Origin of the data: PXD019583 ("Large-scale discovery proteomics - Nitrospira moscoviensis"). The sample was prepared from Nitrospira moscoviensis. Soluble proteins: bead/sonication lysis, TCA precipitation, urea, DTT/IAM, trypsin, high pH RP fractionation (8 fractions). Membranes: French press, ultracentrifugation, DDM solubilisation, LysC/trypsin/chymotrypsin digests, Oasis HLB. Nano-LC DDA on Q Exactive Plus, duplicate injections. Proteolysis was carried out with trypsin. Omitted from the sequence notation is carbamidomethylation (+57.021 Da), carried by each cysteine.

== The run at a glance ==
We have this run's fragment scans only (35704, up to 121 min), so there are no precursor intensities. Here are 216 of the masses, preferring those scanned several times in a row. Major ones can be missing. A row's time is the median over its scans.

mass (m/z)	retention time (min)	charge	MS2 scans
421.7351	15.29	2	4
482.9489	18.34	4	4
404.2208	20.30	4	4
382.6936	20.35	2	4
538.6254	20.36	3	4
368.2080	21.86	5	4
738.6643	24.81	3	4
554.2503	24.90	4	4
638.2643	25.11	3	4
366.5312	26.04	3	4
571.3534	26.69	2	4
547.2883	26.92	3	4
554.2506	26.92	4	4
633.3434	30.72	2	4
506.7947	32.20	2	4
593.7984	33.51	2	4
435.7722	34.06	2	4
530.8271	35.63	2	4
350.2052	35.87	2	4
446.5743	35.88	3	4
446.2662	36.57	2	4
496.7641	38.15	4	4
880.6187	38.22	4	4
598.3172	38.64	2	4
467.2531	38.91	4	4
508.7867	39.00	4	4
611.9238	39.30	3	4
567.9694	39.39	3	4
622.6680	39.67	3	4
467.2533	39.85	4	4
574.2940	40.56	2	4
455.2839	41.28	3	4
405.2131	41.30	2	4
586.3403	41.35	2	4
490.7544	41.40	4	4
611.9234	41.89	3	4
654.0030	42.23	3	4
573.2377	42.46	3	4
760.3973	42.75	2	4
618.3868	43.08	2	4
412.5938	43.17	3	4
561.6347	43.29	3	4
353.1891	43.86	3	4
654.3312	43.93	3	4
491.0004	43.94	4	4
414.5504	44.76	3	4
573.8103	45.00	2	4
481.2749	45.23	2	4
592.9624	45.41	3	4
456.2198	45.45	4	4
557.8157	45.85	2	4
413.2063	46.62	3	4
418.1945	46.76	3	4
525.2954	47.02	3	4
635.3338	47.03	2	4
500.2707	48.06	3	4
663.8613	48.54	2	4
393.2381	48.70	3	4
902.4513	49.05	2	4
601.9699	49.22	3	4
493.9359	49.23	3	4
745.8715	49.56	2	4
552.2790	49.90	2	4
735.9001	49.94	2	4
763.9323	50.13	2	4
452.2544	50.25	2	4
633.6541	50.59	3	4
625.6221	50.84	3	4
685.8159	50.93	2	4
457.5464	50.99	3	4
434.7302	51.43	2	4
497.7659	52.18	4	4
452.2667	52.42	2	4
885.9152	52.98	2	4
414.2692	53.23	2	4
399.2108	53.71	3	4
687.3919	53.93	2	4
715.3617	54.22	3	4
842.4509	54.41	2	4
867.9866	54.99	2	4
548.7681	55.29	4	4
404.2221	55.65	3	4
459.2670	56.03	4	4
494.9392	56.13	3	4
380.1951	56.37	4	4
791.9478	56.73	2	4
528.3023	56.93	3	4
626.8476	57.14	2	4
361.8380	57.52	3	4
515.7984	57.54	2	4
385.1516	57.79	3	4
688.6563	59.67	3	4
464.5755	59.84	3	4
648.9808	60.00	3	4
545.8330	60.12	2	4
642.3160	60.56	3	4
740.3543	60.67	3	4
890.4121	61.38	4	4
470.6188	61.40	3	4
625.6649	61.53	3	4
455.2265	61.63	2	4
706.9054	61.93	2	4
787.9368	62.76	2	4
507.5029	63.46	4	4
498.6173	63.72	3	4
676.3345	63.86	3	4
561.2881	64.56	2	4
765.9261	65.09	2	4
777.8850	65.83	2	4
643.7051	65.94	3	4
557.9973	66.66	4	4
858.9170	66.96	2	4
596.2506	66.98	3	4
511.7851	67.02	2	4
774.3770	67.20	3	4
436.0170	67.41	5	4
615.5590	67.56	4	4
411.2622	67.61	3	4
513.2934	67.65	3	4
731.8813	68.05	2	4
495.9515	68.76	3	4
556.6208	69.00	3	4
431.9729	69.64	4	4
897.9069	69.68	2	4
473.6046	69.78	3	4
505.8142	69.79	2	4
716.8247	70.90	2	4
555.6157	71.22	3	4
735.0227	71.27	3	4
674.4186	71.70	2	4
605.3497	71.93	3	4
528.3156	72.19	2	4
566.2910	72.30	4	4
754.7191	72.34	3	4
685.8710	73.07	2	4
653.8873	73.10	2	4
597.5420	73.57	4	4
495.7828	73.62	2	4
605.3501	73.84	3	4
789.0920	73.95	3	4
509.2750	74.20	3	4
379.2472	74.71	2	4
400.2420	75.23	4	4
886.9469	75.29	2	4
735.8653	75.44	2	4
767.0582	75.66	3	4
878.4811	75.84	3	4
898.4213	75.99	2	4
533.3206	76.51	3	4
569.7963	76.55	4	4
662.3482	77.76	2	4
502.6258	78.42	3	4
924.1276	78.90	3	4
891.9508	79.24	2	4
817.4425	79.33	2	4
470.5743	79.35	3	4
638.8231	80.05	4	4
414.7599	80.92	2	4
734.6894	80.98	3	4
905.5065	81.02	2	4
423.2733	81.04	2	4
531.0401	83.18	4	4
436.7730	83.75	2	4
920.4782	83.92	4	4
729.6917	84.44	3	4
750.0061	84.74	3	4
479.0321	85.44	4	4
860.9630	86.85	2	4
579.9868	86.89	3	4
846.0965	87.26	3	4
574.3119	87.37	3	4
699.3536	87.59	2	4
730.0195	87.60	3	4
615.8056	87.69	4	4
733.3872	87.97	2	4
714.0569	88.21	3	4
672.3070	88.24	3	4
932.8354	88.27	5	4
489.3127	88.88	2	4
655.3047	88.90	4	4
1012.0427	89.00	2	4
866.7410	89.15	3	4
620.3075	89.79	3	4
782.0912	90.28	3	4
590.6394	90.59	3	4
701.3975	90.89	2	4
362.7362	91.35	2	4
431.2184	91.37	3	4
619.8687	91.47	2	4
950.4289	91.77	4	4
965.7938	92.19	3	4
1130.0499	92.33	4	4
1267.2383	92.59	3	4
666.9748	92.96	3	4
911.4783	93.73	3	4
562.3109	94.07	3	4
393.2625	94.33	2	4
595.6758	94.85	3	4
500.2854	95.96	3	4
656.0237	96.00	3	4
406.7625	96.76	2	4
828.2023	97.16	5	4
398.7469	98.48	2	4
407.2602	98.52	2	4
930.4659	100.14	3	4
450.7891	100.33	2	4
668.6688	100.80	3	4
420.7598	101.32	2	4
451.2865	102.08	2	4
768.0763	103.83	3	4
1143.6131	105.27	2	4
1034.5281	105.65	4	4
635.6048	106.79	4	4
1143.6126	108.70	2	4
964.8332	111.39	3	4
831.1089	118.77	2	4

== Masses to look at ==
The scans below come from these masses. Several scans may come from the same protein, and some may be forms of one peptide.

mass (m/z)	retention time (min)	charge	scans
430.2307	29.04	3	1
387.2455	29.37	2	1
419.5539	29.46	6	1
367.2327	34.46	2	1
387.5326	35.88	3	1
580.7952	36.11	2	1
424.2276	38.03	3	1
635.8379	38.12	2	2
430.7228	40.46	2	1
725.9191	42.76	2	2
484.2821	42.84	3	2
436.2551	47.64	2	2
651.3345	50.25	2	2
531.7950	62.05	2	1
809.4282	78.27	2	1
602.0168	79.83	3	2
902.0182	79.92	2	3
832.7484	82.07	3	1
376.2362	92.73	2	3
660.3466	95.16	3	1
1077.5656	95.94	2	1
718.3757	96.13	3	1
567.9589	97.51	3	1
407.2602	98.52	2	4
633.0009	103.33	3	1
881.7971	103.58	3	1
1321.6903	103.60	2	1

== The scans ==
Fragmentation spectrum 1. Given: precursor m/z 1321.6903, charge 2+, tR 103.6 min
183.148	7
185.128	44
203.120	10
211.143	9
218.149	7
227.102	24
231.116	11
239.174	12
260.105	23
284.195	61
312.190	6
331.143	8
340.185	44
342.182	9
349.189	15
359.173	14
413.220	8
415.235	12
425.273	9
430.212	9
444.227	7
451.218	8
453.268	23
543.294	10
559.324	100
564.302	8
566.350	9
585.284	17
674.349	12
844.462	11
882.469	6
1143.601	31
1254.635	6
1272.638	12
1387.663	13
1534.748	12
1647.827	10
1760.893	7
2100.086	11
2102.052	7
Ion assignments:
ion	m/z
y5	559.32
b3	284.20
int(PEI)	340.19
b2	185.13
y11	1143.60
int(PE)	227.10
int(PEII)	453.27
int(MQ)	260.11
int(PTTGLD)	585.28
y3	349.19
int(VMQ)	359.17
y13	1387.66
y12	1272.64
y6	674.35
y14	1534.75
b4	415.24
y19	2100.09
int(VM)	231.12
y8	844.46
b5	543.29
int(VM-CO)	203.12
y15	1647.83
int(PEIIL)	566.35
int(PL)	211.14
int(PLM)	342.18
int(PLMA)	413.22
y2	218.15
y16	1760.89
int(PL-CO)	183.15
y12-H2O	1254.64
b8	882.47
Rank 1: ALVMQPEIILFDEPTTGLDPLMAK
Probability: 99%

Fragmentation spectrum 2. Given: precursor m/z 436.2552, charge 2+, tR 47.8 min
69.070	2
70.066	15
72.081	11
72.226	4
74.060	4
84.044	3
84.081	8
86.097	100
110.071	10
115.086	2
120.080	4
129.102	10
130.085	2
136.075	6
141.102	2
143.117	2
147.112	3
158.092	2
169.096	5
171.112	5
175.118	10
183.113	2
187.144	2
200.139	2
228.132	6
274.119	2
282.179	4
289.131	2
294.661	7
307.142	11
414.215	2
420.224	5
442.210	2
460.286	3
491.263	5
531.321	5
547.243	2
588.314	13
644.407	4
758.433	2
Ion assignments:
ion	m/z
immonium L/I	86.10
immonium P	70.07
y5	588.31
y2	307.14
y1-H2O	129.10
immonium K-NH3	84.08
y5 2+	294.66
int(PA)	169.10
y4	491.26
y3	420.22
b2	171.11
int(LPA)	282.18
y1	147.11
int(PA-CO)	141.10
int(PALC)	442.21
a2	143.12
y1-NH3	130.09
y2-H2O	289.13
int(LC)	274.12
Rank 1: LGLPALCK
Probability: 99%

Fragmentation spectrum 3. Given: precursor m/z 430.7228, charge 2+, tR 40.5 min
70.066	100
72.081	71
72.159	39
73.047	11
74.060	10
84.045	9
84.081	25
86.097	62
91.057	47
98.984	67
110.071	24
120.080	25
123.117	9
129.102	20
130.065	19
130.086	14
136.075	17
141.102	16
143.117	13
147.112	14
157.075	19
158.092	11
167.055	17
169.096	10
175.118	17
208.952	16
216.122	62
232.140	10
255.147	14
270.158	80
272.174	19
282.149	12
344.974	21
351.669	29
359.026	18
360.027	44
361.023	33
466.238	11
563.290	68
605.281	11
Ion assignments: no ion series assigned
Rank 1: no confident match

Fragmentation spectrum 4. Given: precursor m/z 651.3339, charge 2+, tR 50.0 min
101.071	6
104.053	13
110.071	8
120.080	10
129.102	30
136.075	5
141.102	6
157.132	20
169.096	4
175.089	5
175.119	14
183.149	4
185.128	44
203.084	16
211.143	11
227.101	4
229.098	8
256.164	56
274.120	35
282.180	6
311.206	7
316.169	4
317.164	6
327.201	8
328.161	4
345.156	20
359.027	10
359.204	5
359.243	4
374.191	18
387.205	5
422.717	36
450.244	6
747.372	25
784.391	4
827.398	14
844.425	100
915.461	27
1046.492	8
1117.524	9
Ion assignments:
ion	m/z
y7	844.43
b3	256.16
b2	185.13
y7 2+	422.72
int(AAM)	274.12
y8	915.46
y6	747.37
int(AAMA)	345.16
a2	157.13
y6 2+	374.19
int(AM)	203.08
y1	175.12
y7-NH3	827.40
immonium M	104.05
immonium F	120.08
y10	1117.52
y9	1046.49
immonium Q	101.07
y3	450.24
int(AP-CO)	141.10
int(AM-CO)	175.09
b4	387.21
int(AP)	169.10
Rank 1: IAAMAPPAEFQR
Probability: 99%

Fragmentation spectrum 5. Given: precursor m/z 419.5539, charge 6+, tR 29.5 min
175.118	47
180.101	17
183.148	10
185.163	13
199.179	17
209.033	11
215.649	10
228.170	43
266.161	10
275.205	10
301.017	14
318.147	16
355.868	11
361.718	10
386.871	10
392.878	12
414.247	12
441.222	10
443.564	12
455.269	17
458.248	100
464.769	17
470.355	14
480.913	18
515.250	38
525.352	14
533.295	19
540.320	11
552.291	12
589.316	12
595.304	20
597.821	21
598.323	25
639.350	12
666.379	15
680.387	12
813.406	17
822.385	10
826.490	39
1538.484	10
Ion assignments: no ion series assigned
Rank 1: unidentified

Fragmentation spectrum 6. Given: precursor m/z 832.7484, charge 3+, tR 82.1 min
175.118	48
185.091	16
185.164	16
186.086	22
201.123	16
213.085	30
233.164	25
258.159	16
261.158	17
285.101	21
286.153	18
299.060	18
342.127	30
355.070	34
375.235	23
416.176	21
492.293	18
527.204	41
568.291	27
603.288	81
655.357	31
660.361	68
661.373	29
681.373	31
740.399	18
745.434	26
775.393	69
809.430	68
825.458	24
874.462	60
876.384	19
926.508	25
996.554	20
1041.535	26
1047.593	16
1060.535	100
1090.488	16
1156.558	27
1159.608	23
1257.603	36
Ion assignments:
ion	m/z
y9	1060.54
y7	775.39
b7	809.43
y6	660.36
y8	874.46
y1	175.12
int(PDEGQ)	527.20
b6	681.37
int(PD)	213.09
int(PDE)	342.13
b5	568.29
b7-CH4SO	745.43
y3	375.24
y10	1159.61
int(GQ)	186.09
b2	285.10
int(VW)	286.15
int(VW-CO)	258.16
int(IS)	201.12
int(PD-CO)	185.09
Rank 1: HM[Oxidation]IGLLQPDEGQVWVDGVEISR at M+2
Probability: 98%

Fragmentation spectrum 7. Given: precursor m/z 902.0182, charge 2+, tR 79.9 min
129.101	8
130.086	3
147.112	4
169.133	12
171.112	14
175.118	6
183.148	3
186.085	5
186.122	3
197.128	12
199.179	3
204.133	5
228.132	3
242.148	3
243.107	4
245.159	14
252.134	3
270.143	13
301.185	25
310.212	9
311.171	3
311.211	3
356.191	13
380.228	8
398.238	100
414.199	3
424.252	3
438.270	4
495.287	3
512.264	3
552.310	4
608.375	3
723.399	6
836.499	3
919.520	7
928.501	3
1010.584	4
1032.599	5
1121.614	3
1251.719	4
Ion assignments:
ion	m/z
y4	398.24
y3	301.19
b2	171.11
b4	356.19
int(PV)	197.13
int(PV-CO)	169.13
int(PVL)	310.21
y1-H2O	129.10
y4-H2O	380.23
int(GQ)	186.09
y2	204.13
int(QPVL)	438.27
int(GGQ)	243.11
y1	147.11
b6	552.31
y12	1251.72
y10	1010.58
b3	228.13
y11-NH3	1121.61
y2-H2O	186.12
int(PVLQGI)	608.38
y1-NH3	130.09
int(QGID)	414.20
int(PVLQG)	495.29
int(LQ)	242.15
int(PPG)	252.13
Rank 1: LGGQPVLQGIDLTIPPGK
Probability: 99%

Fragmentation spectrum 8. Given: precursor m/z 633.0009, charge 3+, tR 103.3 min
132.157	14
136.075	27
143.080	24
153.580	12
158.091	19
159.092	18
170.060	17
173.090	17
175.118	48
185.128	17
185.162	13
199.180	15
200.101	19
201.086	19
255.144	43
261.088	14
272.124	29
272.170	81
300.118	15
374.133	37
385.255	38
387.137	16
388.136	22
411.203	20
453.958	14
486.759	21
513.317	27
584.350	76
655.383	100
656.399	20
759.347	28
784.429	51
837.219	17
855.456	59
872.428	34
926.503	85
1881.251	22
Ion assignments:
ion	m/z
y6	655.38
y9	926.50
y2	272.17
y5	584.35
y8	855.46
y7	784.43
y1	175.12
y2-NH3	255.14
y3	385.26
b7	872.43
int(AAE)	272.12
b6	759.35
y4	513.32
int(AA)	143.08
b3-NH3	411.20
int(AE)	201.09
y1-NH3	158.09
int(AQ)	200.10
immonium W	159.09
int(AE-CO)	173.09
int(LA)	185.13
int(ME)	261.09
Rank 1: QWLAMELVAAEAAQLPR
Probability: 99%

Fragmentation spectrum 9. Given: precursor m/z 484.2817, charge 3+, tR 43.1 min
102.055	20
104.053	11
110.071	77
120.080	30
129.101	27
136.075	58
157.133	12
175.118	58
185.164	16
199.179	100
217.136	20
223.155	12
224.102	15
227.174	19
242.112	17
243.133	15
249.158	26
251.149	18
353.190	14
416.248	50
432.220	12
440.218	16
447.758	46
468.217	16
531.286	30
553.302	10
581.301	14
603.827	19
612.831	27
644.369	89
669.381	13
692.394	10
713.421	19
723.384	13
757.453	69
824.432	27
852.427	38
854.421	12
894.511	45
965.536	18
Ion assignments:
ion	m/z
a2	199.18
y5	644.37
immonium H	110.07
y6	757.45
y1	175.12
y7 2+	447.76
y7	894.51
y4	531.29
y11 2+	612.83
immonium E	102.06
b2	227.17
y11-H2O 2+	603.83
int(HI)	251.15
y12 2+	669.38
y3	432.22
int(HI-CO)	223.16
Rank 1: ILGTTAHIIVQER
Probability: 99%

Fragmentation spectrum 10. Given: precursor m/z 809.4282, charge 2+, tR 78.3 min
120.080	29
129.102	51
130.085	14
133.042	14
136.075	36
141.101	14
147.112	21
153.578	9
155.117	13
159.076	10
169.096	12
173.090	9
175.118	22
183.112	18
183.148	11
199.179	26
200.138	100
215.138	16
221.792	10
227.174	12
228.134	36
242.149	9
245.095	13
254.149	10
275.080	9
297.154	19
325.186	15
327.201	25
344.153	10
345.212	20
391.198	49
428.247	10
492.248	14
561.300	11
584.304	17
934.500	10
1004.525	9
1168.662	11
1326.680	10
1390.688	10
Ion assignments:
ion	m/z
a2	200.14
y1-H2O	129.10
y3	391.20
b2	228.13
y3-CH4SO	327.20
y1	147.11
b3-H2O	297.15
y4	492.25
y1-NH3	130.09
y11-CH4SO	1168.66
int(SAGQ)	344.15
y4-CH4SO	428.25
y8	934.50
Rank 1: NISAGQLTDLLTPM[Oxidation]K
Probability: 90%

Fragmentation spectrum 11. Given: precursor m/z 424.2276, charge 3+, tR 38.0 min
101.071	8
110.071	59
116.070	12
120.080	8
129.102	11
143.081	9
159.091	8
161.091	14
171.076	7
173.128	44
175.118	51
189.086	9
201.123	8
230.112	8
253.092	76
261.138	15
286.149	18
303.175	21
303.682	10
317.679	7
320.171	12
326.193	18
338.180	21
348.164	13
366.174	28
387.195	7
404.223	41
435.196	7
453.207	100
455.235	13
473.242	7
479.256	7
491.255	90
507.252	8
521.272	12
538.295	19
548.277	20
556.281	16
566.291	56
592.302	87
Ion assignments:
ion	m/z
b4	453.21
y4	491.26
y5	592.30
int(HD)	253.09
immonium H	110.07
b5	566.29
y1	175.12
a2	173.13
y3	404.22
int(IHD)	366.17
b3	338.18
y2	303.18
b5-H2O	548.28
a5	538.30
y2-NH3	286.15
int(TS-CO)	161.09
b3-H2O	320.17
int(TS)	189.09
immonium Q	101.07
b2	201.12
int(TQ)	230.11
b4-H2O	435.20
y3-NH3	387.20
int(TS-H2O)	171.08
int(IHDL)	479.26
y4-H2O	473.24
Rank 1: SIHDLITSTQR
Probability: 99%

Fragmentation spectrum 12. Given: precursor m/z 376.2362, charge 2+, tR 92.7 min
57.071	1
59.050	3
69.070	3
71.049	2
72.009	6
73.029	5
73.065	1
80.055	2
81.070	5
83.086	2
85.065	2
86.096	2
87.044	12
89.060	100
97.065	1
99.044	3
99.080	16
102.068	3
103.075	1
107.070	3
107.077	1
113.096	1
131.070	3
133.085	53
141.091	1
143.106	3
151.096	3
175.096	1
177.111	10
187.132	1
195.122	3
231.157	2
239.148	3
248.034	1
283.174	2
Ion assignments: no ion series assigned
Rank 1: no confident match

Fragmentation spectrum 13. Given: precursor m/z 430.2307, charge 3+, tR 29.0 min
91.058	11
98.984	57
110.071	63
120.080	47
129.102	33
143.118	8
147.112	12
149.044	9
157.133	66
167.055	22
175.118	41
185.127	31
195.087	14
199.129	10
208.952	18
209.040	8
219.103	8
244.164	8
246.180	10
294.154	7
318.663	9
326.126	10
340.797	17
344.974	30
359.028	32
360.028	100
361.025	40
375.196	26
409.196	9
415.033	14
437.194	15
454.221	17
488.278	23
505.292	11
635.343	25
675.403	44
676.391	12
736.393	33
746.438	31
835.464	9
Ion assignments:
ion	m/z
immonium H	110.07
immonium F	120.08
y1	175.12
y6	736.39
y3	375.20
y5	635.34
y4	488.28
b4	454.22
b4-NH3	437.19
int(MGH)	326.13
b6-H2O 2+	318.66
y7	835.46
b4-NH3 2+	219.10
int(GHV)	294.15
Rank 1: KMGHVTFLAER
Probability: 99%

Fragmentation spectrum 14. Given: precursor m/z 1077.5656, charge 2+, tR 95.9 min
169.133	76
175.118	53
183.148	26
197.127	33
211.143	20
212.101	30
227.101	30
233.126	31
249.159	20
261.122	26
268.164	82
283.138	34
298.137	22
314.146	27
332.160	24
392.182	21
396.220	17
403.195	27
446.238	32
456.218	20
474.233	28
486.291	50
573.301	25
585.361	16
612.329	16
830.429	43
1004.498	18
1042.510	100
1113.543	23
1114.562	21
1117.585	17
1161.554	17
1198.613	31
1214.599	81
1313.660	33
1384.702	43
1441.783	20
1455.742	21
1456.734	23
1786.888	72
Ion assignments:
ion	m/z
y10	1042.51
b3	268.16
y12	1214.60
int(PV-CO)	169.13
y18	1786.89
y1	175.12
y14	1384.70
y8	830.43
y13	1313.66
int(PV)	197.13
y4	446.24
int(PSFAA)	474.23
int(PSF-H2O)	314.15
int(PSFA)	403.20
int(LP-CO)	183.15
int(PSFAAV)	573.30
int(PSF)	332.16
y15 iso1	1456.73
y11	1113.54
y15	1455.74
int(LP)	211.14
Rank 1: GLPVPSFAAVTAPDALAEAAER at M+1
Probability: 99%

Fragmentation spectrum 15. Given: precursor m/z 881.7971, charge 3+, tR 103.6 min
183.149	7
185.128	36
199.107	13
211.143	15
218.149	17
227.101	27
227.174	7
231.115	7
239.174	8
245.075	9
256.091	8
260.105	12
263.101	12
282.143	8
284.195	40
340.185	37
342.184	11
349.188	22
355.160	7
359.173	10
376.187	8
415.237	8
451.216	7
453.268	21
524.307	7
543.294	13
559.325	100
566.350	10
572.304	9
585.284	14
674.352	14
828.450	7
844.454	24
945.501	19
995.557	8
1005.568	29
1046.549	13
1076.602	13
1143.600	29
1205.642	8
Ion assignments:
ion	m/z
y5	559.33
b3	284.20
int(PEI)	340.19
b2	185.13
y11	1143.60
int(PE)	227.10
y8	844.45
y3	349.19
int(PEII)	453.27
y9	945.50
y2	218.15
int(PL)	211.14
int(PTTGLD)	585.28
y6	674.35
int(PT)	199.11
b5	543.29
y10	1046.55
int(FD)	263.10
int(MQ)	260.11
int(PLM)	342.18
int(VMQ)	359.17
int(PEIIL)	566.35
y11 2+	572.30
int(DE)	245.08
int(LFD)	376.19
b9	995.56
b4	415.24
int(VM)	231.12
int(QPE)	355.16
int(PL-CO)	183.15
int(II)	227.17
Rank 1: ALVMQPEIILFDEPTTGLDPLMAK at M+1
Probability: 99%

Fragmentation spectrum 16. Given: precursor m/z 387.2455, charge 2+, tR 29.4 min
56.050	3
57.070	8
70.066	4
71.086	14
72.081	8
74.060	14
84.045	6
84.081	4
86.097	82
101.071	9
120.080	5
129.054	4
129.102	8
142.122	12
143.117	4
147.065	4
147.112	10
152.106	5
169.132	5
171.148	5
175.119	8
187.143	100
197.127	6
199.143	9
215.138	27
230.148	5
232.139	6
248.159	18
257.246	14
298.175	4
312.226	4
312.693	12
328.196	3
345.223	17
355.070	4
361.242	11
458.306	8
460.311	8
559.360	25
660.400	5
Ion assignments:
ion	m/z
a2	187.14
immonium L/I	86.10
b2	215.14
y3	345.22
immonium T	74.06
y4	458.31
y1	175.12
b2-H2O	197.13
y2	232.14
y6	660.40
b3-H2O	298.18
y3-NH3	328.20
Rank 1: LTTIIGR
Probability: 99%

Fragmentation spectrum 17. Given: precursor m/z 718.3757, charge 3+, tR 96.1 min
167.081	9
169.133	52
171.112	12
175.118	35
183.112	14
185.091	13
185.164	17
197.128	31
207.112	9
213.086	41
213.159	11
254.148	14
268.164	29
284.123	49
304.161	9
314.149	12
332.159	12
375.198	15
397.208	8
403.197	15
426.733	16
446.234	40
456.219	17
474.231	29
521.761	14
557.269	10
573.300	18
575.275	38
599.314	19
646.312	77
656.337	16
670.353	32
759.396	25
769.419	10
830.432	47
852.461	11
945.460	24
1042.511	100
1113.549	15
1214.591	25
Ion assignments:
ion	m/z
y10	1042.51
y6	646.31
int(PV-CO)	169.13
int(APD)	284.12
y8	830.43
int(PD)	213.09
y4	446.23
y5	575.28
y1	175.12
int(PV)	197.13
int(PSFAA)	474.23
b3	268.16
y7	759.40
y12	1214.59
y9	945.46
int(PVPSFA)	599.31
int(PSFAAV)	573.30
int(PSFA)	403.20
y3	375.20
y11	1113.55
y10 2+	521.76
int(PS)	185.09
int(PSF)	332.16
b2	171.11
int(PSF-H2O)	314.15
b8	769.42
y5-H2O	557.27
y2	304.16
int(PS-H2O)	167.08
int(PDAL)	397.21
Rank 1: GLPVPSFAAVTAPDALAEAAER
Probability: 99%

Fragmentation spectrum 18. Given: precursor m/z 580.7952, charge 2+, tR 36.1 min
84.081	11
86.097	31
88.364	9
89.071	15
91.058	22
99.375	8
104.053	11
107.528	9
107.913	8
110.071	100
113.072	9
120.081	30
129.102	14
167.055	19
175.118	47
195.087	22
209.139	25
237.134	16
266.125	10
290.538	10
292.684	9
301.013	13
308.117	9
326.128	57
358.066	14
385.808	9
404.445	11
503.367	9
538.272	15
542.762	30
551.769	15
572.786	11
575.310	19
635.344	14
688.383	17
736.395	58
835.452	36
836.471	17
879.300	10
Against scan 13, the neutral mass is about 128.09 Da lighter. Recurring here: scan 13's y1, y5, y6 and y7. Shifted by that mass: that scan's b4 to 326.13 (b3 here).
Ion assignments:
ion	m/z
immonium H	110.07
y6	736.40
b3	326.13
y1	175.12
y7	835.45
immonium L/I	86.10
immonium F	120.08
int(HV-CO)	209.14
int(GH)	195.09
int(HV)	237.13
y5	635.34
immonium M	104.05
b3-H2O	308.12
Rank 1: MGHVTFLAER
Probability: 90%

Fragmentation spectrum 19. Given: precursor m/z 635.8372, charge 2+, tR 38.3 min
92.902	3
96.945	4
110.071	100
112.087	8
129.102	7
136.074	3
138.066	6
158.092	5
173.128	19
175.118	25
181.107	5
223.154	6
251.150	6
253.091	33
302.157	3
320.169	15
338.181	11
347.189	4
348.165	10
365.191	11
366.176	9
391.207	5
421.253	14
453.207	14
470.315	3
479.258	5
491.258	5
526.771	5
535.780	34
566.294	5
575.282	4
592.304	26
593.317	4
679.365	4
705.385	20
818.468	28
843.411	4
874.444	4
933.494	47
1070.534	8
Same neutral mass as scan 11, in a different charge state and at about the same time. The peaks in common include that scan's b3, b4, b5, y1, y4 and y5.
Ion assignments:
ion	m/z
immonium H	110.07
y8	933.49
y9 2+	535.78
int(HD)	253.09
y7	818.47
y5	592.30
y1	175.12
y6	705.39
a2	173.13
b3-H2O	320.17
b4	453.21
b3	338.18
int(IHD)	366.18
immonium R-NH3	112.09
int(IH-CO)	223.15
int(IH)	251.15
b5	566.29
int(IHDL)	479.26
y1-NH3	158.09
y4	491.26
y9-H2O 2+	526.77
y5-NH3	575.28
Rank 1: SIHDLITSTQR
Probability: 99%

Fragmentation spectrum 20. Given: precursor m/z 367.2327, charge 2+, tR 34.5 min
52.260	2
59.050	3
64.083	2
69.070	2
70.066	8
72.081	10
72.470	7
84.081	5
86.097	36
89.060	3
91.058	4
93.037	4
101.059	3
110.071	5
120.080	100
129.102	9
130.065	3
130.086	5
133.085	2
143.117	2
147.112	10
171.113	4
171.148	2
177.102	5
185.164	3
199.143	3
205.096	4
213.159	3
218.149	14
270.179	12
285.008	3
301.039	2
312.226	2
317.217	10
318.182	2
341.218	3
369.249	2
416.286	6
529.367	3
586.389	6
Ion assignments:
ion	m/z
immonium F	120.08
immonium L/I	86.10
y2	218.15
int(GIV)	270.18
y1	147.11
y3	317.22
immonium V	72.08
y1-H2O	129.10
y4	416.29
y6	586.39
a2	177.10
immonium K-NH3	84.08
y1-NH3	130.09
b2	205.10
int(GI)	171.11
int(IV)	213.16
int(IV-CO)	185.16
y5	529.37
int(VV)	199.14
int(IVV)	312.23
int(VV-CO)	171.15
int(GI-CO)	143.12
b3	318.18
int(GIVV)	369.25
Rank 1: FGIVVAK
Probability: 99%

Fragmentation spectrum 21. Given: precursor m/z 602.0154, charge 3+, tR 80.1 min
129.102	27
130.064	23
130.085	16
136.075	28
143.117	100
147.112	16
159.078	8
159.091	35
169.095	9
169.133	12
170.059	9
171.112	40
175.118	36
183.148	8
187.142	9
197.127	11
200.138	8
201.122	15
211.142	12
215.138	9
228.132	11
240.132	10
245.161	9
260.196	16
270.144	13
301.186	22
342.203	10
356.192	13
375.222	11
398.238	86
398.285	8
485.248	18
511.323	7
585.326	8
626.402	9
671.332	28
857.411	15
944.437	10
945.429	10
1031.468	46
Ion assignments:
ion	m/z
a2	143.12
y4	398.24
b2	171.11
y1-H2O	129.10
y3	301.19
y1	147.11
y1-NH3	130.09
b4	356.19
int(IP)	211.14
int(PV-CO)	169.13
int(PV)	197.13
b3	228.13
int(IDL)	342.20
int(LT-CO)	187.14
int(LT)	215.14
int(IP-CO)	183.15
a3	200.14
y5	511.32
Rank 1: LGGQPVLQGIDLTIPPGK at M+1
Probability: 90%

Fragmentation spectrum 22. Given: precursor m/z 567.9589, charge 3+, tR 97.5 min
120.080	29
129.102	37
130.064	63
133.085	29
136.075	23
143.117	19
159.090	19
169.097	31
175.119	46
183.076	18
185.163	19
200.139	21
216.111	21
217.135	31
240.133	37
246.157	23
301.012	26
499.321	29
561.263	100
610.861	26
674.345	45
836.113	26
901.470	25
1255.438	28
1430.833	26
Ion assignments:
ion	m/z
y5	561.26
y1	175.12
y6	674.35
int(PAA)	240.13
a2	217.14
y8	901.47
y2	246.16
Rank 1: MLSPAAMVNLIGEEAR
Probability: 90%

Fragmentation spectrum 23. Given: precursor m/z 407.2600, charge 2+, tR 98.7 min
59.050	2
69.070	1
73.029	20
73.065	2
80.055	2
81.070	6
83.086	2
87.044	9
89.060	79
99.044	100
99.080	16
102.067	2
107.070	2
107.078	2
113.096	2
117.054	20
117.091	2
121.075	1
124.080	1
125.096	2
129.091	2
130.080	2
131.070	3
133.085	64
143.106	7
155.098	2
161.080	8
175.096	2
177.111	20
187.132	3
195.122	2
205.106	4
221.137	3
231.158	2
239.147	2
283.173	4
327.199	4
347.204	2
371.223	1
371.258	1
Ion assignments:
ion	m/z
b2-NH3	239.15
Rank 1: RVVRAGR
Probability: 45%
Not ruled out: anything else - 55%

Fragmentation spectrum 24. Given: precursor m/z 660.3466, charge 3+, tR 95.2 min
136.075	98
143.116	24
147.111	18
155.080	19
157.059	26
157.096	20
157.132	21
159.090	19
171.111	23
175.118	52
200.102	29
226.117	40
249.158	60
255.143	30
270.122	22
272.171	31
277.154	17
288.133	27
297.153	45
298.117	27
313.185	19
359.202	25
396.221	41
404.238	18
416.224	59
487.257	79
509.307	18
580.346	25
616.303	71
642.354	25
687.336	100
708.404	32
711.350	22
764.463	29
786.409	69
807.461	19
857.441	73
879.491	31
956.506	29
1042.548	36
Ion assignments:
ion	m/z
y7	687.34
y5	487.26
y9	857.44
y6	616.30
y8	786.41
y4	416.22
y1	175.12
int(PQA)	297.15
int(PQAV)	396.22
int(PQ)	226.12
y2	272.17
y2-NH3	255.14
y4-NH3 2+	200.10
y10	956.51
a2	288.13
b2-H2O	298.12
int(PQAVLA)	580.35
y3	359.20
int(AV-CO)	143.12
int(AV)	171.11
b6	711.35
int(LAQ)	313.19
immonium W	159.09
int(PQAVL)	509.31
Rank 1: EWPQAVLAQVAVAEAGSPR
Probability: 99%

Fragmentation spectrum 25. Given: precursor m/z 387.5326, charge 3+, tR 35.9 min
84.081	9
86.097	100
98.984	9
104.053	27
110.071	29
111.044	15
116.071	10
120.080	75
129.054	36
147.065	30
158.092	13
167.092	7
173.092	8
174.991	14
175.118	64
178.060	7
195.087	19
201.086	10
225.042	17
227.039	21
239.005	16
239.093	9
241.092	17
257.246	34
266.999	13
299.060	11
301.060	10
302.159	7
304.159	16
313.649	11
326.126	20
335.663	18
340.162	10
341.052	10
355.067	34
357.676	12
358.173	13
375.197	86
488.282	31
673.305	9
Against scan 13, this peptide measures about 128.09 Da lighter. The peaks in common include scan 13's y1, y3 and y4. Moved by the same mass: that scan's b4 to 326.13 (b3 here).
Ion assignments:
ion	m/z
immonium L/I	86.10
y3	375.20
immonium F	120.08
y1	175.12
y4	488.28
immonium H	110.07
immonium M	104.05
b3	326.13
int(GH)	195.09
y2	304.16
y3-NH3	358.17
y1-NH3	158.09
int(AE)	201.09
b6	673.31
int(AE-CO)	173.09
int(GH-CO)	167.09
Rank 1: MGHVTFLAER
Probability: 99%

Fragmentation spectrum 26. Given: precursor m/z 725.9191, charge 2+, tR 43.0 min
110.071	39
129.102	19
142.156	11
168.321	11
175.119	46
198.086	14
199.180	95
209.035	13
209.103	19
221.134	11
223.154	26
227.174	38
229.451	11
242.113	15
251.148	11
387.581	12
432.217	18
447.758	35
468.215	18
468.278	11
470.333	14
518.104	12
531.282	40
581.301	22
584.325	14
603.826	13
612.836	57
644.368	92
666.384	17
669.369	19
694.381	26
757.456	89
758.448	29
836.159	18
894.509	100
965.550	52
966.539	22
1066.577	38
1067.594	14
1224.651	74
The same neutral mass as scan 9, at another charge and at about the same time. Shared peaks include that scan's y3, y4, y5, y6, y7, y7 2+, y11 2+ and y12 2+.
Ion assignments:
ion	m/z
y7	894.51
a2	199.18
y5	644.37
y6	757.46
y11	1224.65
y11 2+	612.84
y8	965.55
y1	175.12
y4	531.28
immonium H	110.07
b2	227.17
y9	1066.58
y7 2+	447.76
b7	694.38
int(HI-CO)	223.15
int(AH)	209.10
y12 2+	669.37
y3	432.22
a7	666.38
y10 2+	584.33
y11-H2O 2+	603.83
b5-H2O	468.28
int(HI)	251.15
Rank 1: ILGTTAHIIVQER
Probability: 99%

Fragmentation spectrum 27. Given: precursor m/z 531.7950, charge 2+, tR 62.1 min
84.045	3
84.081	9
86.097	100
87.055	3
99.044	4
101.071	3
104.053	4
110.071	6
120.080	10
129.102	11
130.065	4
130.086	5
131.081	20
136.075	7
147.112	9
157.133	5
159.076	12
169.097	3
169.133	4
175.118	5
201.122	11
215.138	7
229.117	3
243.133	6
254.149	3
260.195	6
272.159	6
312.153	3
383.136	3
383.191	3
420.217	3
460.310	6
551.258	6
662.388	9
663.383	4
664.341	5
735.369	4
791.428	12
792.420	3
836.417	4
Ion assignments:
ion	m/z
immonium L/I	86.10
a2	131.08
b2	159.08
y7	791.43
y1-H2O	129.10
int(SL)	201.12
y1	147.11
y6	662.39
immonium K-NH3	84.08
int(IE-CO)	215.14
b3	272.16
y2	260.20
y4	460.31
int(IE)	243.13
y1-NH3	130.09
immonium M	104.05
immonium E-H2O	84.05
b3-H2O	254.15
b4-H2O	383.19
Rank 1: SAIEMASLLK
Probability: 99%

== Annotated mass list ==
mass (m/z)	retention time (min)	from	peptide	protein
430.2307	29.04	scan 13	KMGHVTFLAER	purK
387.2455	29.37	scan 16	LTTIIGR	yrbF
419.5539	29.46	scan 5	unlabelled	-
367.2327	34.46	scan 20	FGIVVAK	ribE
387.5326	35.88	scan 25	MGHVTFLAER	purK
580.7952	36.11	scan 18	MGHVTFLAER	purK
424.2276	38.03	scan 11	SIHDLITSTQR	yrbF
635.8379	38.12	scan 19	SIHDLITSTQR	yrbF
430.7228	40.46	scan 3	unlabelled	-
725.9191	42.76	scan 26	ILGTTAHIIVQER	lolC
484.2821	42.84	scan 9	ILGTTAHIIVQER	lolC
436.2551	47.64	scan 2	LGLPALCK	purK
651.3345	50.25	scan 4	IAAMAPPAEFQR	yrbF
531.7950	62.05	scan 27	SAIEMASLLK	ribE
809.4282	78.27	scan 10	NISAGQLTDLLTPM[Oxidation]K	lolC
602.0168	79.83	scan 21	LGGQPVLQGIDLTIPPGK at M+1	yrbF
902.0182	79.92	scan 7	LGGQPVLQGIDLTIPPGK	yrbF
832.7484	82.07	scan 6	HM[Oxidation]IGLLQPDEGQVWVDGVEISR at M+2	yrbF
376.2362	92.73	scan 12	unlabelled	-
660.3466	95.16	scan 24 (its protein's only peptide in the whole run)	EWPQAVLAQVAVAEAGSPR	Maltokinase (A0A0K2GH40) (rests on one peptide)
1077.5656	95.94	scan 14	GLPVPSFAAVTAPDALAEAAER at M+1	purK
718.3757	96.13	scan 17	GLPVPSFAAVTAPDALAEAAER	purK
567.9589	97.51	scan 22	MLSPAAMVNLIGEEAR	purK
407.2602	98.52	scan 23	RVVRAGR (only a guess)	purK, if the peptide is right
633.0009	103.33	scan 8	QWLAMELVAAEAAQLPR	Putative Glycosyl hydrolase, family 13 (A0A0K2G926)
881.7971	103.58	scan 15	ALVMQPEIILFDEPTTGLDPLMAK at M+1	yrbF
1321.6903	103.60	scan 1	ALVMQPEIILFDEPTTGLDPLMAK	yrbF

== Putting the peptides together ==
- Scans 1, 4, 6, 7, 11, 15, 16, 19 and 21: 6 peptides of Toluene transporter subunit: ATP-binding component of ABC superfamily (yrbF, A0A0K2G874). These scans cover residues 11-35, 46-67, 151-185 and 216-227 of its 252 residues.
- Scans 2, 13, 14, 17, 18, 22 and 25: 5 peptides of N5-carboxyaminoimidazole ribonucleotide synthase (purK, A0A0K2GJ53). These scans cover residues 109-138, 302-317 and 348-358 of its 377 residues. Scan 23 may belong here too.
- Scans 9, 10 and 26: 2 peptides of Lipoprotein-releasing system, transmembrane protein LolC (lolC, A0A0K2GDK8). These scans cover residues 59-71 and 133-147 of its 425 residues.
- Scans 20 and 27: 2 peptides of 6,7-dimethyl-8-ribityllumazine synthase (ribE, A0A0K2G9T0). These scans cover residues 15-21 and 142-151 of its 178 residues.